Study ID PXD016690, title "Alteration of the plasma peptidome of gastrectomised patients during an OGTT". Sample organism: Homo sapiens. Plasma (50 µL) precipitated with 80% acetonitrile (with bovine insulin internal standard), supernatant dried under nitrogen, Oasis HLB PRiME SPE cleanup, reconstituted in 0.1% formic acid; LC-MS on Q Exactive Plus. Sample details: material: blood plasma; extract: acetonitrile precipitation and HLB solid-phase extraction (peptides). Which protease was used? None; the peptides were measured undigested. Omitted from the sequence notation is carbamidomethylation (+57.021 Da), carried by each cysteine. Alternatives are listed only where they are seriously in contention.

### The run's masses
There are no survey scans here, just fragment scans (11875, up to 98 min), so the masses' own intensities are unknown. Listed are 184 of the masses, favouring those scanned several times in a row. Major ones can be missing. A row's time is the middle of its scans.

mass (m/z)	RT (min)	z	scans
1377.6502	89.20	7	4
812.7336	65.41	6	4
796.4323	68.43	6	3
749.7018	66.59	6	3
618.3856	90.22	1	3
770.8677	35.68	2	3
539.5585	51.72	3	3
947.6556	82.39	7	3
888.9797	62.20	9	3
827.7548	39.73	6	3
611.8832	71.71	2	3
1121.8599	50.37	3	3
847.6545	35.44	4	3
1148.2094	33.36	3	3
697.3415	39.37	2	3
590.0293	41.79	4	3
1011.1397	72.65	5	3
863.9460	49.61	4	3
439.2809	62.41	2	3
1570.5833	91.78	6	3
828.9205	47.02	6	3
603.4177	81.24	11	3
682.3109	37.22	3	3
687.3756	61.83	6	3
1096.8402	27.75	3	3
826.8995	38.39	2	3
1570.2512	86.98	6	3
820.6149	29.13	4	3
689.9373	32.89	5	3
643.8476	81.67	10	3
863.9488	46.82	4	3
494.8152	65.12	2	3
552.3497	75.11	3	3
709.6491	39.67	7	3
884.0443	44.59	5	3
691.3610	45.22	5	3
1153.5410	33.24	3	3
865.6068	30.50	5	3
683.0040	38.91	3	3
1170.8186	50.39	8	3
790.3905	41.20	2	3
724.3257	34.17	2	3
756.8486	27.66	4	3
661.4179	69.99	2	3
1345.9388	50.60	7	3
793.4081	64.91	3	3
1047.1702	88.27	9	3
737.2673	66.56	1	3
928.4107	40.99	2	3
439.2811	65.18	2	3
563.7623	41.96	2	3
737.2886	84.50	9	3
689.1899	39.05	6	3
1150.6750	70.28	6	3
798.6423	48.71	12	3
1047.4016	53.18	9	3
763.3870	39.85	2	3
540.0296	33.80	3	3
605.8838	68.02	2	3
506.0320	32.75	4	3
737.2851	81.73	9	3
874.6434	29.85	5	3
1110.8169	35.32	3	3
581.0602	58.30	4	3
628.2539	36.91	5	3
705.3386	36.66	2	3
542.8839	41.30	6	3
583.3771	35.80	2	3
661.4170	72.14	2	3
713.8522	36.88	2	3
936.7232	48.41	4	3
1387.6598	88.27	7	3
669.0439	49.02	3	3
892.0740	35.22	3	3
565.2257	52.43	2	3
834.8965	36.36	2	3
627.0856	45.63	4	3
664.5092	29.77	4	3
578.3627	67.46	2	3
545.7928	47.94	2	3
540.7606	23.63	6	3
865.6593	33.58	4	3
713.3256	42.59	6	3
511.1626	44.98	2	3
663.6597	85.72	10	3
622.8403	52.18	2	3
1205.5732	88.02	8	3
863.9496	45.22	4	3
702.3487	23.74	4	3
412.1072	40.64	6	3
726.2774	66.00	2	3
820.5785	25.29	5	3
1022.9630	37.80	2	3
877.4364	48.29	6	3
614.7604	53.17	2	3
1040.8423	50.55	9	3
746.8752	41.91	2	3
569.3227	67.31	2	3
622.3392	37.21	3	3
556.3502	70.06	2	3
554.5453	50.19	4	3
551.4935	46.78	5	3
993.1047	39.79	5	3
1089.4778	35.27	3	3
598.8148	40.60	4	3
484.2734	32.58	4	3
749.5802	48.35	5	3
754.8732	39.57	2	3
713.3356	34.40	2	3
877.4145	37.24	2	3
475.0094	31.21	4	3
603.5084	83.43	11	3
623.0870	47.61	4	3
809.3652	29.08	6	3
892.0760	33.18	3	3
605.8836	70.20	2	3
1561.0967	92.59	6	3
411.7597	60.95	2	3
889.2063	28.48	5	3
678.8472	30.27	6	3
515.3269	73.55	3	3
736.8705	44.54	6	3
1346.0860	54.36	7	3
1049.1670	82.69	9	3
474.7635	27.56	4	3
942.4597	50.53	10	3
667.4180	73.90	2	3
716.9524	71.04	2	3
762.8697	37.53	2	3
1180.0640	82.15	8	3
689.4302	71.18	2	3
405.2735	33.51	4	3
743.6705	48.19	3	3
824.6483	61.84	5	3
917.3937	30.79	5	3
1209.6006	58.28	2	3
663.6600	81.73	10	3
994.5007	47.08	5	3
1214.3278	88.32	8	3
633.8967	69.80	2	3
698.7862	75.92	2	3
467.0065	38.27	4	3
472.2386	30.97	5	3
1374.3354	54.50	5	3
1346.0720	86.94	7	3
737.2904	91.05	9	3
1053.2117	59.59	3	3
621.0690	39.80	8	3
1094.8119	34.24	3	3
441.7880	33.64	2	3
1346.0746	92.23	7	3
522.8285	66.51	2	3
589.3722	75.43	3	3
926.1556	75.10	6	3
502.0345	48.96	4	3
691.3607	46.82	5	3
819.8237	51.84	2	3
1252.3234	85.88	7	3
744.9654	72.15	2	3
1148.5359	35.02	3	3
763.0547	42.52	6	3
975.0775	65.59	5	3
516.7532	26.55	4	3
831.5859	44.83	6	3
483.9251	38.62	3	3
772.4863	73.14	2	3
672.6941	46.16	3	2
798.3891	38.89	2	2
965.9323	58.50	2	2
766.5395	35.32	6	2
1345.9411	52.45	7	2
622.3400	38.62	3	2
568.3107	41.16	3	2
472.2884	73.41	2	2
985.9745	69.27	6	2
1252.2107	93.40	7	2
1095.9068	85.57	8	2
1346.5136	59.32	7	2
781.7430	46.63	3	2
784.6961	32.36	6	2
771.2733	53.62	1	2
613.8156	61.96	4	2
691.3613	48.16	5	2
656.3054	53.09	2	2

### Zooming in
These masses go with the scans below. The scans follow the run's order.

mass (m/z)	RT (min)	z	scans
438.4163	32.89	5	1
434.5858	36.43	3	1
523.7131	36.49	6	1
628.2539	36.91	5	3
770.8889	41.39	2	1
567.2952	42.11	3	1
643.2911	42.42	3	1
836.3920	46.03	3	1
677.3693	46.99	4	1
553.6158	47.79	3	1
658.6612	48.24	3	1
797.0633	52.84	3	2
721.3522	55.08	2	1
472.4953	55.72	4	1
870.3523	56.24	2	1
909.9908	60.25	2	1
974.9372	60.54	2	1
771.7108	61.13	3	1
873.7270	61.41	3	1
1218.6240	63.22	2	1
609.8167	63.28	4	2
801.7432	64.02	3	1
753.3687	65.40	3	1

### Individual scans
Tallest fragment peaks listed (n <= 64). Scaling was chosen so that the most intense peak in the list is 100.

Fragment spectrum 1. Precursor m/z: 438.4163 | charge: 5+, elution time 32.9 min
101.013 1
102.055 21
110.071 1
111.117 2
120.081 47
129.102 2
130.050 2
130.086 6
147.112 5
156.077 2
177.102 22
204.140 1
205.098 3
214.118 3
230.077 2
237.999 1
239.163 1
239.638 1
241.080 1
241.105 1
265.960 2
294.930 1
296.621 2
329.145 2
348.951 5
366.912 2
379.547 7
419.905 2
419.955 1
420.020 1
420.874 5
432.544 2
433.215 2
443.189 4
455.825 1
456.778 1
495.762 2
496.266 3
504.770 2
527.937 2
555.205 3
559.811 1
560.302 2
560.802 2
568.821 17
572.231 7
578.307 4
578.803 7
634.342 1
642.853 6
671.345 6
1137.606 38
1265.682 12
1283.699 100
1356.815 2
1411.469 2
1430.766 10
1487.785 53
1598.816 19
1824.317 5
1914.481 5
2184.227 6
Likeliest peptide: VNDNEEGFFSARGHRPLDK (prob. 0.99)
Fragment assignments:
  102.055 imm. E
  110.071 imm. H
  120.081 imm. F
  129.102 y1-H2O
  130.086 y1-NH3
  147.112 y1
  177.102 GF-CO internal
  205.098 GF internal
  214.118 b2
  230.077 ND internal
  329.145 b3
  379.547 y10 3+
  443.189 b4
  555.205 b5-NH3
  559.811 y10-H2O 2+
  560.302 y10-NH3 2+
  568.821 y10 2+
  572.231 b5
  1265.682 y11-H2O
  1283.699 y11
  1430.766 y12
  1487.785 y13
  1598.816 y14-H2O

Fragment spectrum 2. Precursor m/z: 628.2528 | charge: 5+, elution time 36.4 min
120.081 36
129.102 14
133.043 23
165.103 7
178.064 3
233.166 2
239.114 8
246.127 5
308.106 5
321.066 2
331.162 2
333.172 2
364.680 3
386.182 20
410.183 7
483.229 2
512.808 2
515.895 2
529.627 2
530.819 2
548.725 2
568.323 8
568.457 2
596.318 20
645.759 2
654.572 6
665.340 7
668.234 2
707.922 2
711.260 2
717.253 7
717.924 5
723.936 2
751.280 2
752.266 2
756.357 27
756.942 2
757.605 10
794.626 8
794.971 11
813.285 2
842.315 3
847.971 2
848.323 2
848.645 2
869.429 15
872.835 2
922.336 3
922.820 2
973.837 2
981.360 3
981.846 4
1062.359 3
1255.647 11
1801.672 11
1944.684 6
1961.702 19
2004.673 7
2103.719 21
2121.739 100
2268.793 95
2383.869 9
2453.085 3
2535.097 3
Likeliest peptide: THFPICIFCCGCCHRSKCGMCCKT (prob. 0.90)
Fragment assignments:
  120.081 imm. F
  133.043 imm. C(cam)
  239.114 b2
  308.106 FC internal
  321.066 CC internal
  386.182 b3
  483.229 b4
  568.323 a5
  596.318 b5
  654.572 y15 3+
  707.922 y16 3+
  756.357 b6
  756.942 y17 3+
  794.626 y18 3+
  847.971 y19 3+
  848.323 b13-H2O 2+
  869.429 b7
  872.835 y13 2+
  981.360 y15 2+
  1801.672 y14
  1944.684 y15-NH3
  1961.702 y15
  2103.719 y16-H2O
  2121.739 y16
  2268.793 y17

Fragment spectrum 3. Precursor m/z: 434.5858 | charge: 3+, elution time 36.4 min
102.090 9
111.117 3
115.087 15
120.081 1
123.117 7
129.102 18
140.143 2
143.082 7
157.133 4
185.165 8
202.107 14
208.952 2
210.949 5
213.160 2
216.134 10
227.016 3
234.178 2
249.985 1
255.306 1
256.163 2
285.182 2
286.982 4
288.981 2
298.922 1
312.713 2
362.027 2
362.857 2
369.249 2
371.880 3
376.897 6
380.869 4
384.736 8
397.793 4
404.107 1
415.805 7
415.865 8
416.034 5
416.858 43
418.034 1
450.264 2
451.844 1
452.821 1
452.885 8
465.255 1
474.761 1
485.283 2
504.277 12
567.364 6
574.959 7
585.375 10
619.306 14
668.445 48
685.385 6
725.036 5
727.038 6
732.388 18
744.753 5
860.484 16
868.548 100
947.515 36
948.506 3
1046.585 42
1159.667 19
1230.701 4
Likeliest peptide: AAIVSKIDSRLE (prob. 0.99)
Fragment assignments:
  115.087 a2
  143.082 b2
  256.163 b3
  465.255 y8-H2O 2+
  504.277 y4
  619.306 y5
  732.388 y6
  860.484 y7
  947.515 y8
  1046.585 y9
  1159.667 y10
  1230.701 y11

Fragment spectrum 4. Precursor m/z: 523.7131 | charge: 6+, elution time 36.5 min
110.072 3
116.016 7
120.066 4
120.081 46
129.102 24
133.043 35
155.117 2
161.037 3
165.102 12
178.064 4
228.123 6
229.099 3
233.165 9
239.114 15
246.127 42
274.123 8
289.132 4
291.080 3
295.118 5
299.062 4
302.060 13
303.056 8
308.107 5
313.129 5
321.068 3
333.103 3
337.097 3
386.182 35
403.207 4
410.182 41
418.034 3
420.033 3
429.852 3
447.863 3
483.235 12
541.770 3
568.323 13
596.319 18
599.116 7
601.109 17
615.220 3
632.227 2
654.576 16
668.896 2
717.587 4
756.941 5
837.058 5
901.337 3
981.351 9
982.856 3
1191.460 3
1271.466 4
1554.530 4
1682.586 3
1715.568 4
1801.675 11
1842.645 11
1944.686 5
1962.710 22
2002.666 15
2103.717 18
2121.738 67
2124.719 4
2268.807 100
Same neutral mass as scan 2, in a different charge state and at about the same time. Shared peaks include that scan's b4, b5, y14, y15 2+, y15 3+, y16, y17 and y17 3+.
Likeliest peptide: THFPICIFCCGCCHRSKCGMCCKT (prob. 0.90)
Fragment assignments:
  110.072 imm. H
  120.066 y1
  120.081 imm. F
  133.043 imm. C(cam)
  239.114 b2
  246.127 IC-CO internal
  274.123 IC internal
  289.132 KC internal
  308.107 FC internal
  321.068 CC internal
  386.182 b3
  429.852 y10 3+
  483.235 b4
  568.323 a5
  596.319 b5
  654.576 y15 3+
  756.941 y17 3+
  901.337 y14 2+
  981.351 y15 2+
  1191.460 y18 2+
  1271.466 y19 2+
  1801.675 y14
  1944.686 y15-NH3
  2103.717 y16-H2O
  2121.738 y16
  2268.807 y17

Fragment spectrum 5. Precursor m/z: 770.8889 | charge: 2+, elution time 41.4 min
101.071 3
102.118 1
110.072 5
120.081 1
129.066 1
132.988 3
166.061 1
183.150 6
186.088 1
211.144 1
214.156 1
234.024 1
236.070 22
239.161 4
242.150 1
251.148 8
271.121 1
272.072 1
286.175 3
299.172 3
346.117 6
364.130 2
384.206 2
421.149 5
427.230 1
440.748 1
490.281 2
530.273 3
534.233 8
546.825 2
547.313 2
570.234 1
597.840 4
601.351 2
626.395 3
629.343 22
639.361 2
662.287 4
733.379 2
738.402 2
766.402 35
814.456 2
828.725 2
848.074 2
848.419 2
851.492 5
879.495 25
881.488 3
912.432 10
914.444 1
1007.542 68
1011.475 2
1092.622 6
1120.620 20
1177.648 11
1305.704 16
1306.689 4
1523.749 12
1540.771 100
Likeliest peptide: MREIVHIQIGQCG (prob. 0.99)
Fragment assignments:
  101.071 imm. Q
  110.072 imm. H
  186.088 GQ internal
  214.156 IQ-CO internal
  236.070 y2
  242.150 IQ internal
  251.148 HI internal
  271.121 b2-NH3
  299.172 QIG internal
  346.117 y3-H2O
  364.130 y3
  421.149 y4
  427.230 QIGQ internal
  530.273 b4
  534.233 y5
  601.351 a5
  629.343 b5
  662.287 y6
  733.379 b12 2+
  738.402 a6
  766.402 b6
  851.492 a7
  879.495 b7
  912.432 y8
  1007.542 b8
  1120.620 b9
  1177.648 b10
  1305.704 b11
  1540.771 parent

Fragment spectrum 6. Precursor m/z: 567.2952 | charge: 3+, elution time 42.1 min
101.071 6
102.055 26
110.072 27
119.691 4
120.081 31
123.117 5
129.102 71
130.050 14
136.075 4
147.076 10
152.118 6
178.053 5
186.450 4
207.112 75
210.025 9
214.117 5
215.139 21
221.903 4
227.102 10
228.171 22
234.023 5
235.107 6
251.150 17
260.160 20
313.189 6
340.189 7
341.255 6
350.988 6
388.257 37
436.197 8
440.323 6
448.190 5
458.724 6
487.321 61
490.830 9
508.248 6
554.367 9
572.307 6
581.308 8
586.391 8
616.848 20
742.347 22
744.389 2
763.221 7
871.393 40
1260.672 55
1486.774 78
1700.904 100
Likeliest peptide: SFLHEQEENVVKIQ (prob. 0.99)
Fragment assignments:
  101.071 imm. Q
  102.055 imm. E
  110.072 imm. H
  120.081 imm. F
  130.050 y1-NH3
  147.076 y1
  207.112 a2
  235.107 b2
  260.160 y2
  313.189 NVV internal
  341.255 VKI internal
  388.257 y3
  436.197 b7 2+
  440.323 VVKI internal
  487.321 y4
  508.248 LHEQ internal
  586.391 y5
  742.347 b6
  871.393 b7

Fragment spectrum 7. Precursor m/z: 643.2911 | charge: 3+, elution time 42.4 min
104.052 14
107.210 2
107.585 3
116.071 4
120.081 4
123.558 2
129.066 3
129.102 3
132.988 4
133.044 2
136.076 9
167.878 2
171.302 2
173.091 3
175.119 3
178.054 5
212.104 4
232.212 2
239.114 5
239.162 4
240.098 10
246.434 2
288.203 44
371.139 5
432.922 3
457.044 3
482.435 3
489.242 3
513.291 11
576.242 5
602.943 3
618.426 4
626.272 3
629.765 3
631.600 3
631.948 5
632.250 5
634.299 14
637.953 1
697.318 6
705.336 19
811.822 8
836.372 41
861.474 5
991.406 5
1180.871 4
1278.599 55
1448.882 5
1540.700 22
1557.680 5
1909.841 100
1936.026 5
Likeliest peptide: QQMFDARNTMAACDLR (prob. 0.99)
Fragment assignments:
  104.052 imm. M
  120.081 imm. F
  133.044 imm. C(cam)
  175.119 y1
  239.114 b2-H2O
  240.098 b2-NH3
  288.203 y2
  371.139 b3-NH3
  632.250 b5-H2O
  634.299 y5
  697.318 y12 2+
  705.336 y6
  811.822 b14-H2O 2+
  836.372 y7
  1278.599 y11
  1540.700 y13

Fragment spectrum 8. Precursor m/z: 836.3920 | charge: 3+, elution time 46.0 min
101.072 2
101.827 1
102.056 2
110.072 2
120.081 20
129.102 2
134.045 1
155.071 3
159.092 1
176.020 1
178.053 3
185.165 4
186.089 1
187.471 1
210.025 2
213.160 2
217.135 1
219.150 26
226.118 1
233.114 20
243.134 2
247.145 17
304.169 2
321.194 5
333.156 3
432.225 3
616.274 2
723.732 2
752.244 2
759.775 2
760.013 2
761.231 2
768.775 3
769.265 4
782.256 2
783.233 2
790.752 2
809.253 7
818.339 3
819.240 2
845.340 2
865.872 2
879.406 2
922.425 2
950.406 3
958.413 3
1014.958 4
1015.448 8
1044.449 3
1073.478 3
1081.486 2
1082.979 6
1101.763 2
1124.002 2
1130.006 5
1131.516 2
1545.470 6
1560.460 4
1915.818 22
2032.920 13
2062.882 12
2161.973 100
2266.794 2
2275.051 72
Likeliest peptide: VFGQSGAGNNWAKGHYTEGAELVD (prob. 0.90)
Fragment assignments:
  101.072 imm. Q
  102.056 imm. E
  110.072 imm. H
  120.081 imm. F
  134.045 y1
  159.092 imm. W
  185.165 LV-CO internal
  186.089 GQ internal
  213.160 LV internal
  219.150 a2
  233.114 y2
  243.134 EL internal
  247.145 b2
  304.169 b3
  333.156 FGQ internal
  432.225 b4
  879.406 b17-H2O 2+
  922.425 y17-NH3 2+
  1081.486 b21 2+
  2032.920 b20
  2161.973 b21
  2275.051 b22

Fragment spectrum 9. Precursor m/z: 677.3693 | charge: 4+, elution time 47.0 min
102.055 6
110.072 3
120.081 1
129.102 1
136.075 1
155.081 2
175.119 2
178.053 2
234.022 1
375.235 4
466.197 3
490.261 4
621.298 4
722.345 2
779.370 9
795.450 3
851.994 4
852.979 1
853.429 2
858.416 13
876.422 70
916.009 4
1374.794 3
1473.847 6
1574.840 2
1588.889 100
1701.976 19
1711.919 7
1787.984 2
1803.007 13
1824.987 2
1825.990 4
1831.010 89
Likeliest peptide: AYGRKYVPRAVLVDLEPGTMDSIR (prob. 0.90)
Fragment assignments:
  102.055 imm. E
  136.075 imm. Y
  155.081 PG internal
  175.119 y1
  375.235 y3
  490.261 y4
  621.298 y5
  722.345 y6
  779.370 y7
  858.416 y8-H2O
  876.422 y8
  916.009 b16 2+
  1374.794 b12
  1473.847 b13
  1588.889 b14
  1701.976 b15
  1831.010 b16

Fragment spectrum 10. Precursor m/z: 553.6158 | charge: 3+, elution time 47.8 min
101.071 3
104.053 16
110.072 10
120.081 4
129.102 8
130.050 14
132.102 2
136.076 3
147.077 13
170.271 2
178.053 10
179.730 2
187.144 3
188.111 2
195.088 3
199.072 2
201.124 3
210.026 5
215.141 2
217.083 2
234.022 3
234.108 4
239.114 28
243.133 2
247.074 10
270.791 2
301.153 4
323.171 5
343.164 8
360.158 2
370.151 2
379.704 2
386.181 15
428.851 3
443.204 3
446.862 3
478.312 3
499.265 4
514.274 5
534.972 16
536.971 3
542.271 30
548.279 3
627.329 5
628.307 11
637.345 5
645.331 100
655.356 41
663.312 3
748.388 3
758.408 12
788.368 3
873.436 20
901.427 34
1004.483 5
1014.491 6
Likeliest peptide: THFGVLMDLPRSASQ (prob. 0.99)
Fragment assignments:
  101.071 imm. Q
  104.053 imm. M
  110.072 imm. H
  120.081 imm. F
  130.050 y1-NH3
  147.077 y1
  217.083 y2-NH3
  234.108 y2
  239.114 b2
  247.074 MD internal
  323.171 y6 2+
  360.158 LMD internal
  386.181 b3
  443.204 b4
  499.265 PRSAS internal
  514.274 a5
  542.271 b5
  548.279 y5
  627.329 y6-H2O
  628.307 y6-NH3
  637.345 b6-H2O
  645.331 y6
  655.356 b6
  758.408 y7
  873.436 y8
  901.427 b8
  1004.483 y9

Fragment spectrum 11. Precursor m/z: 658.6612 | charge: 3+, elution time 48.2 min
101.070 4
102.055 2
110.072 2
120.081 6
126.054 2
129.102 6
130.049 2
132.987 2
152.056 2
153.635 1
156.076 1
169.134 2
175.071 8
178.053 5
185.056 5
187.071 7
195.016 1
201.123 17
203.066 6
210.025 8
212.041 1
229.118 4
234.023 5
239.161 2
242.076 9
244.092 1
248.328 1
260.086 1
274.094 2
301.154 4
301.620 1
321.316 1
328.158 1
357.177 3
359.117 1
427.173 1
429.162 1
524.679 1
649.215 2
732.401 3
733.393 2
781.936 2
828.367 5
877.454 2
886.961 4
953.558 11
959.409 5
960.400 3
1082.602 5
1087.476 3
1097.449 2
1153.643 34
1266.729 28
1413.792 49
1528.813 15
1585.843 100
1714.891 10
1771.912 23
Likeliest peptide: DSGEGDFLAEGGGVRGPRVV (prob. 0.90)
Fragment assignments:
  102.055 imm. E
  120.081 imm. F
  175.071 a2
  185.056 b2-H2O
  187.071 GE internal
  203.066 b2
  242.076 b3-H2O
  244.092 GEG internal
  260.086 b3
  359.117 GEGD internal
  877.454 y18-H2O 2+
  953.558 y10
  1082.602 y11
  1153.643 y12
  1266.729 y13
  1413.792 y14
  1528.813 y15
  1585.843 y16
  1714.891 y17
  1771.912 y18

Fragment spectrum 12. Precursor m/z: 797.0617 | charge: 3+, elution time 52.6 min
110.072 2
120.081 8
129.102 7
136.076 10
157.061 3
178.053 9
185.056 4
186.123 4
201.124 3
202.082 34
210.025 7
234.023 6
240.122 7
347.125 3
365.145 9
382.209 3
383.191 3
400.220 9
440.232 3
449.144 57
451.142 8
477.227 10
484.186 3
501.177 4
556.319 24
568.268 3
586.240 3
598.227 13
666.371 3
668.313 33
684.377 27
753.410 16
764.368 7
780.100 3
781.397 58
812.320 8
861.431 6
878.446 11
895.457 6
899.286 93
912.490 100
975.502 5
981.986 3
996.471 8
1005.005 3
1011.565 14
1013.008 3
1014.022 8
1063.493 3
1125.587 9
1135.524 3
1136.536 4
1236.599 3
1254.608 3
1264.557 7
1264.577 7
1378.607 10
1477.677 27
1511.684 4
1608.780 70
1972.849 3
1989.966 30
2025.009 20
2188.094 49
Likeliest peptide: SNYFRLPPCENVDLQRPNGL (prob. 0.99)
Fragment assignments:
  120.081 imm. F
  136.076 imm. Y
  185.056 b2-NH3
  202.082 b2
  365.145 b3
  382.209 y4-H2O
  383.191 y4-NH3
  400.220 y4
  484.186 PPCE internal
  501.177 PCEN internal
  556.319 y5
  568.268 b9 2+
  598.227 PPCEN internal
  668.313 b5
  684.377 y6
  764.368 b6-NH3
  781.397 b6
  861.431 y15 2+
  878.446 b7
  895.457 y8-NH3
  912.490 y8
  975.502 b8
  1011.565 y9
  1013.008 y17 2+
  1125.587 y10
  1135.524 b9
  1136.536 b9 isotope
  1264.577 b10
  1378.607 b11
  1477.677 b12
  1608.780 y14
  1989.966 b16
  2025.009 y17
  2188.094 y18

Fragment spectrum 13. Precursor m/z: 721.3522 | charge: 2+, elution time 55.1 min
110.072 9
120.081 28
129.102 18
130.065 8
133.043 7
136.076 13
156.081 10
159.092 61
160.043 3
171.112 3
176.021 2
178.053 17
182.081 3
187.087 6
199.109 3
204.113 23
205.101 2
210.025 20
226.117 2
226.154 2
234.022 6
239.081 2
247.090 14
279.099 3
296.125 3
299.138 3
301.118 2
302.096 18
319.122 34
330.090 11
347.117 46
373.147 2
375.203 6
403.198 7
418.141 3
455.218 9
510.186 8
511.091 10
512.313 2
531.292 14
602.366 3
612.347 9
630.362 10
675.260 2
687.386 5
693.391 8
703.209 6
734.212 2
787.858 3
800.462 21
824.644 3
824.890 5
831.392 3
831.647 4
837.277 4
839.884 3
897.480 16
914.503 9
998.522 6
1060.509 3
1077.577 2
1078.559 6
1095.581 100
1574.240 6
Likeliest peptide: WCPTGFKVGINY (prob. 0.99)
Fragment assignments:
  120.081 imm. F
  133.043 imm. C(cam)
  136.076 imm. Y
  159.092 imm. W
  171.112 GI internal
  182.081 y1
  199.109 PT internal
  279.099 y2-NH3
  296.125 y2
  319.122 a2
  347.117 b2
  403.198 PTGF internal
  531.292 PTGFK internal
  630.362 PTGFKV internal
  693.391 y6
  897.480 y8
  998.522 y9
  1077.577 y10-H2O
  1078.559 y10-NH3
  1095.581 y10

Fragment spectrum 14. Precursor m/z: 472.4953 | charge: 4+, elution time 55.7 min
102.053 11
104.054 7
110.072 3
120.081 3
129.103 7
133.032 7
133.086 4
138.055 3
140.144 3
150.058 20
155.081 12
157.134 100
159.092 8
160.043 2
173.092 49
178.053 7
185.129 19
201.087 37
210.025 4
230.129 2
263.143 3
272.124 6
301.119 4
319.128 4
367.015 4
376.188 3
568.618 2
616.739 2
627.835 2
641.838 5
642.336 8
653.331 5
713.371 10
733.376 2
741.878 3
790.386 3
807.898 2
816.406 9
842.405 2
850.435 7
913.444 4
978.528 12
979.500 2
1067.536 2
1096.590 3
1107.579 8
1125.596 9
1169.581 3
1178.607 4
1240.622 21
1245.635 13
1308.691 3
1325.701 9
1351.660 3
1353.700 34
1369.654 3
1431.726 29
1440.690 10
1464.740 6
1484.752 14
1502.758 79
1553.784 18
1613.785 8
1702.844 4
Likeliest peptide: AIAEAWARLDHKFDLM (prob. 0.99)
Fragment assignments:
  104.054 imm. M
  110.072 imm. H
  120.081 imm. F
  150.058 y1
  157.134 a2
  159.092 imm. W
  173.092 AE-CO internal
  185.129 b2
  201.087 AE internal
  263.143 y2
  272.124 AEA internal
  376.188 FDL internal
  642.336 b6
  653.331 y5
  713.371 b7
  790.386 y6
  807.898 y13-NH3 2+
  816.406 y13 2+
  1245.635 y10
  1431.726 y11
  1484.752 y12-H2O
  1502.758 y12
  1613.785 y13-H2O
  1702.844 y14

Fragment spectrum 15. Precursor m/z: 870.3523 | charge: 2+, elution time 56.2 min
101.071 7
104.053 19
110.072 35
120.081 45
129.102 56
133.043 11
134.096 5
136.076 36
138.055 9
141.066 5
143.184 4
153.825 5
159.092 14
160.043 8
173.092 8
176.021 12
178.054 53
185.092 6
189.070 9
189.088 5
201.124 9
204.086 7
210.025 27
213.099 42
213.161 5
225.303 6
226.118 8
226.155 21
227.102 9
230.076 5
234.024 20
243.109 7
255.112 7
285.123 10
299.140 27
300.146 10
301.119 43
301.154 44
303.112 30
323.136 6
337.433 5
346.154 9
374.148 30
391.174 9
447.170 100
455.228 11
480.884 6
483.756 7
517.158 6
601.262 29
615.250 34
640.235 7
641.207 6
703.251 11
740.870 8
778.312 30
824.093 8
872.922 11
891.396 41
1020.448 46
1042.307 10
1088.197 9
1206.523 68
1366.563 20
Likeliest peptide: MGNACWELYCLEHG (prob. 0.99)
Fragment assignments:
  104.053 imm. M
  110.072 imm. H
  133.043 imm. C(cam)
  136.076 imm. Y
  159.092 imm. W
  189.070 b2
  213.099 y2
  243.109 GNA internal
  303.112 b3
  346.154 a4
  374.148 b4
  455.228 y4
  517.158 b5-NH3
  615.250 y5
  778.312 y6
  891.396 y7
  1020.448 y8
  1206.523 y9
  1366.563 y10

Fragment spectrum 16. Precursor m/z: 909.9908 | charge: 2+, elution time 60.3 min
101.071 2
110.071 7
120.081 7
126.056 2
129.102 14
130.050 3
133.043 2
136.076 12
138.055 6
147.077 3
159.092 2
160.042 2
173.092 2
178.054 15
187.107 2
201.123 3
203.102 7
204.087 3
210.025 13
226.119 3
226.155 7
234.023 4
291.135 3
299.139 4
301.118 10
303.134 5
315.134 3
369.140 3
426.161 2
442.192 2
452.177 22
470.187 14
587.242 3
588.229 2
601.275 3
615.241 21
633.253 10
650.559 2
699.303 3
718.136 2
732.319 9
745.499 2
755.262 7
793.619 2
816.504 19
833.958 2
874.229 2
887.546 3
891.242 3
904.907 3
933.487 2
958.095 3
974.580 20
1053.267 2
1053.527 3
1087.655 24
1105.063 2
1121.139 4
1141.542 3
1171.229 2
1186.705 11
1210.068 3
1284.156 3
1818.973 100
Likeliest peptide: [-17.0265]-QEQTYVISAPKIFRVG (prob. 0.90)
Fragment assignments:
  101.071 imm. Q
  120.081 imm. F
  136.076 imm. Y
  369.140 b3
  442.192 a4
  452.177 b4-H2O
  470.187 b4
  615.241 b5-H2O
  633.253 b5
  732.319 b6
  816.504 y7
  887.546 y8
  974.580 y9
  1087.655 y10
  1818.973 parent

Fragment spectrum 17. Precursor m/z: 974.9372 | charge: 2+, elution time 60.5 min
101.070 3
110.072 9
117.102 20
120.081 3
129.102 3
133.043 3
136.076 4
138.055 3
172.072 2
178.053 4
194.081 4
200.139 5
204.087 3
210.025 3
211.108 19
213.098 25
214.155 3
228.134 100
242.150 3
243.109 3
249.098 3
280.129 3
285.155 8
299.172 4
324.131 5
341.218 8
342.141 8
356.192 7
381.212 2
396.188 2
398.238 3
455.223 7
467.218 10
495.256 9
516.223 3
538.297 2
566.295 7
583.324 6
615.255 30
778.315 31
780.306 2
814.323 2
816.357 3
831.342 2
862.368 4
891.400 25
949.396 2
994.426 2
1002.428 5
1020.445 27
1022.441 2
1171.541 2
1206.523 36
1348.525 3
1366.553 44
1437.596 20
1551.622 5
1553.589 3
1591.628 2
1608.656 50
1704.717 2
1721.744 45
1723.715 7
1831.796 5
Likeliest peptide: VQIGNACWELYCLEHG (prob. 0.99)
Fragment assignments:
  101.070 imm. Q
  110.072 imm. H
  133.043 imm. C(cam)
  136.076 imm. Y
  172.072 GN internal
  200.139 a2
  211.108 b2-NH3
  213.098 y2
  214.155 QI-CO internal
  228.134 b2
  242.150 QI internal
  243.109 GNA internal
  285.155 IGN internal
  299.172 QIG internal
  324.131 y3-H2O
  341.218 b3
  342.141 y3
  356.192 IGNA internal
  381.212 b4-NH3
  398.238 b4
  455.223 y4
  495.256 b5-NH3
  566.295 b6-NH3
  583.324 b6
  615.255 y5
  778.315 y6
  891.400 y7
  1002.428 y8-H2O
  1020.445 y8
  1206.523 y9
  1366.553 y10
  1437.596 y11
  1551.622 y12
  1591.628 y13-NH3
  1608.656 y13
  1704.717 y14-NH3
  1721.744 y14
  1831.796 y15-H2O

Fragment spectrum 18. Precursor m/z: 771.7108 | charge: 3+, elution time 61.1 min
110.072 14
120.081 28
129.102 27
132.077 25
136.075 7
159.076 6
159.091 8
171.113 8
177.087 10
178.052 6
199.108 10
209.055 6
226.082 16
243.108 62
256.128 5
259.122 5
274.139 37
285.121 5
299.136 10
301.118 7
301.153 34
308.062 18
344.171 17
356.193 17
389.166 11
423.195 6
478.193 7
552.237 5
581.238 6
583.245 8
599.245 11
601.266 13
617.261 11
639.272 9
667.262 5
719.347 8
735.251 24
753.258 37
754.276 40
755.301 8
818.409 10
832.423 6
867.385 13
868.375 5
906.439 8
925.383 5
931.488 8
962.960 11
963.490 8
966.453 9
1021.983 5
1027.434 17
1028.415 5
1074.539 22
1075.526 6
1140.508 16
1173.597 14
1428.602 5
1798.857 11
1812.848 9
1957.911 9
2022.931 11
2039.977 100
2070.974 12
Likeliest peptide: NQIGAKFWEVISDEHGIDPTG (prob. 0.90)
Fragment assignments:
  110.072 imm. H
  120.081 imm. F
  159.076 y2-H2O
  159.091 imm. W
  171.113 IG internal
  177.087 y2
  199.108 PT internal
  226.082 b2-NH3
  243.108 b2
  256.128 y3-H2O
  274.139 y3
  356.193 b3
  389.166 y4
  423.195 HGID internal
  906.439 b16 2+
  1027.434 y10
  1074.539 b9
  1140.508 y11
  1173.597 b10
  1812.848 y16-NH3
  1957.911 y18
  2039.977 b18

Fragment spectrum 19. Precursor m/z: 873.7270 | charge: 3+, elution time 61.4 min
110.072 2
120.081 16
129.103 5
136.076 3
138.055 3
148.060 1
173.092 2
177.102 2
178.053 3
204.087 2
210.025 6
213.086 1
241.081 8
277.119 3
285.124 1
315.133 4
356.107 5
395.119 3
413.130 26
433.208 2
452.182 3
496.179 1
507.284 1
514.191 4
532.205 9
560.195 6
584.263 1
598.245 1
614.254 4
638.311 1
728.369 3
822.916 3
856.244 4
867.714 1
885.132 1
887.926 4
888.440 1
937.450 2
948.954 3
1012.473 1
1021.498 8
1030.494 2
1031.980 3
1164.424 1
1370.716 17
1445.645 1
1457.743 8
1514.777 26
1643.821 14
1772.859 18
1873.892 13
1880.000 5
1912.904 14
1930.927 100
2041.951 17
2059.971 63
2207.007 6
Likeliest peptide: [-17.0265]-QEDGFEGTEEGSPREFIYLNRY (prob. 0.99)
Fragment assignments:
  120.081 imm. F
  136.076 imm. Y
  213.086 a2
  241.081 b2
  277.119 FE internal
  356.107 b3
  395.119 b4-H2O
  413.130 b4
  532.205 a5
  560.195 b5
  728.369 y5
  867.714 parent-H2O 3+
  937.450 y15 2+
  1021.498 y17-H2O 2+
  1030.494 y17 2+
  1370.716 y10
  1457.743 y11
  1514.777 y12
  1643.821 y13
  1772.859 y14
  1873.892 y15
  1912.904 y16-H2O
  1930.927 y16
  2041.951 y17-H2O
  2059.971 y17
  2207.007 y18

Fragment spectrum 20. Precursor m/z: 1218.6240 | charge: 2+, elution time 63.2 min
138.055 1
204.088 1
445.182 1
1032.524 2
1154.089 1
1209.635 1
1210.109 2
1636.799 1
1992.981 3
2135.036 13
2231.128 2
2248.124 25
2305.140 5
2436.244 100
Likeliest peptide: DKETCFAEEGKKLVAASQAALGL (prob. 0.60)
Fragment assignments:
  1209.635 parent-H2O 2+
  1210.109 parent-NH3 2+
  1992.981 b18
  2135.036 b20
  2231.128 b21-NH3
  2248.124 b21
  2305.140 b22
  2436.244 parent

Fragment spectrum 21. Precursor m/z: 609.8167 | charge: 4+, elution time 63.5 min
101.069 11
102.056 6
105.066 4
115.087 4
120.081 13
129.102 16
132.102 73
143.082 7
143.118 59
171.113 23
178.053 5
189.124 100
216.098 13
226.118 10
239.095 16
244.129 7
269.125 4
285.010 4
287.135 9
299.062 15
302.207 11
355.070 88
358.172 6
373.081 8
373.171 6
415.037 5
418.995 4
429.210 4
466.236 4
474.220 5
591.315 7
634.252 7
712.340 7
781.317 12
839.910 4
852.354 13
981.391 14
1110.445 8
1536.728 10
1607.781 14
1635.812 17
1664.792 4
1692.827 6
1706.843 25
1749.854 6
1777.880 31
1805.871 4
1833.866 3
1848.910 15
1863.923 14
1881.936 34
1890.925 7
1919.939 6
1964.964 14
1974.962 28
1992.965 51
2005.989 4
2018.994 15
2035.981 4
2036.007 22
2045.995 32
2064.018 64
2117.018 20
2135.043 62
Likeliest peptide: DKETCFAEEGKKLVAASQAALGL (prob. 0.99)
Fragment assignments:
  102.056 imm. E
  115.087 AA-CO internal
  120.081 imm. F
  132.102 y1
  143.082 AA internal
  171.113 y2-H2O
  189.124 y2
  216.098 SQ internal
  226.118 b2-H2O
  244.129 b2
  269.125 ASQ-H2O internal
  287.135 ASQ internal
  302.207 y3
  358.172 AASQ internal
  373.171 b3
  474.220 b4
  634.252 b5
  712.340 b12 2+
  781.317 b6
  852.354 b7
  981.391 b8
  1110.445 b9
  1536.728 b13
  1635.812 b14
  1706.843 b15
  1777.880 b16
  1964.964 a18
  1974.962 b18-H2O
  1992.965 b18
  2036.007 a19
  2045.995 b19-H2O
  2064.018 b19
  2117.018 b20-H2O
  2135.043 b20

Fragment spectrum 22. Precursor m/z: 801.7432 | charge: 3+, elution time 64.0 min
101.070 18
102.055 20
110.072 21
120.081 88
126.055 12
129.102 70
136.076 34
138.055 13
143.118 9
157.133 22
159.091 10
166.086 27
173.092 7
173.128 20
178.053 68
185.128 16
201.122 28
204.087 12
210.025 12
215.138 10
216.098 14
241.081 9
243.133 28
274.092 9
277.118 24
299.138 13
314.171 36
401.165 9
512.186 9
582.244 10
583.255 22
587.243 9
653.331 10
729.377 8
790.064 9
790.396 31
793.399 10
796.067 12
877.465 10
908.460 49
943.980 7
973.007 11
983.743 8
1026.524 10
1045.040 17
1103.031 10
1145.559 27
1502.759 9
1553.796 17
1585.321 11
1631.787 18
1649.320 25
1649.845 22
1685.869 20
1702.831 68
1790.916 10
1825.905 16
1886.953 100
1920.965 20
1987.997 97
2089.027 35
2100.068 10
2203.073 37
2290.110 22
Against scan 14, the neutral mass is about 516.26 Da heavier. Shared peaks include scan 14's y5, y6, y12 and y14.
Likeliest peptide: LSNTTAIAEAWARLDHKFDLM (prob. 0.99)
Fragment assignments:
  102.055 imm. E
  110.072 imm. H
  120.081 imm. F
  157.133 AI-CO internal
  159.091 imm. W
  173.092 TA internal
  173.128 a2
  185.128 AI internal
  201.122 b2
  216.098 NT internal
  314.171 IAE internal
  653.331 y5
  790.396 y6
  796.067 parent-NH3 3+
  908.460 y15 2+
  943.980 y16 2+
  1045.040 y18 2+
  1145.559 y20 2+
  1502.759 y12
  1631.787 y13
  1702.831 y14
  1886.953 y16
  1987.997 y17
  2089.027 y18
  2203.073 y19
  2290.110 y20

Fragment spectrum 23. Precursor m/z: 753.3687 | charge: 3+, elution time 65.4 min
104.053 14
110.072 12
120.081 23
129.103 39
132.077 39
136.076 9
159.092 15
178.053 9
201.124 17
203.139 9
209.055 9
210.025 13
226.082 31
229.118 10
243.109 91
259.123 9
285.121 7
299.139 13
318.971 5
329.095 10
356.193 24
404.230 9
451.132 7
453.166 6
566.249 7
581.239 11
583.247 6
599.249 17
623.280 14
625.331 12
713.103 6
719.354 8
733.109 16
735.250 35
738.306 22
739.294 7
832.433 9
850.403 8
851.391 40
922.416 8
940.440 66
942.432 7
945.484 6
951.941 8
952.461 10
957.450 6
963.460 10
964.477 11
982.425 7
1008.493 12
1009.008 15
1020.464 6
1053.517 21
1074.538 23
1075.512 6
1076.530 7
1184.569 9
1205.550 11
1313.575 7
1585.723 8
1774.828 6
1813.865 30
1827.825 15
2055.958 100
Likeliest peptide: NQIGAKFWEMIGEEHGIDLA (prob. 0.99)
Fragment assignments:
  104.053 imm. M
  110.072 imm. H
  120.081 imm. F
  159.092 imm. W
  201.124 ID-CO internal
  203.139 y2
  226.082 b2-NH3
  229.118 ID internal
  243.109 b2
  356.193 b3
  404.230 GAKF internal
  625.331 y6
  922.416 y9-H2O
  940.440 y9
  945.484 b8
  951.941 y17 2+
  1008.493 y18 2+
  1053.517 y10
  1074.538 b9
  1076.530 b19-NH3 2+
  1184.569 y11
  1774.828 y15
  1827.825 b16
  2055.958 b18

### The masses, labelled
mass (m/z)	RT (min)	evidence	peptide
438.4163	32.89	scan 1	VNDNEEGFFSARGHRPLDK
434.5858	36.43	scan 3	AAIVSKIDSRLE
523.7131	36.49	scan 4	THFPICIFCCGCCHRSKCGMCCKT
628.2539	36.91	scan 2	THFPICIFCCGCCHRSKCGMCCKT
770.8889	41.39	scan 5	MREIVHIQIGQCG
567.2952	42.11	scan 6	SFLHEQEENVVKIQ
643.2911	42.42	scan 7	QQMFDARNTMAACDLR
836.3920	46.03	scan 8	VFGQSGAGNNWAKGHYTEGAELVD
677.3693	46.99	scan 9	AYGRKYVPRAVLVDLEPGTMDSIR
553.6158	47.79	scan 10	THFGVLMDLPRSASQ
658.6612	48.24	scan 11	DSGEGDFLAEGGGVRGPRVV
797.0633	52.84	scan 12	SNYFRLPPCENVDLQRPNGL
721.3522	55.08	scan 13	WCPTGFKVGINY
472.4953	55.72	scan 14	AIAEAWARLDHKFDLM
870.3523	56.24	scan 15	MGNACWELYCLEHG
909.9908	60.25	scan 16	[-17.0265]-QEQTYVISAPKIFRVG
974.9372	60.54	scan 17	VQIGNACWELYCLEHG
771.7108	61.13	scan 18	NQIGAKFWEVISDEHGIDPTG
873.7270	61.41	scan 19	[-17.0265]-QEDGFEGTEEGSPREFIYLNRY
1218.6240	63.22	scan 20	DKETCFAEEGKKLVAASQAALGL (uncertain)
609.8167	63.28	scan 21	DKETCFAEEGKKLVAASQAALGL
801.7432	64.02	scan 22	LSNTTAIAEAWARLDHKFDLM
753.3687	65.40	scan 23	NQIGAKFWEMIGEEHGIDLA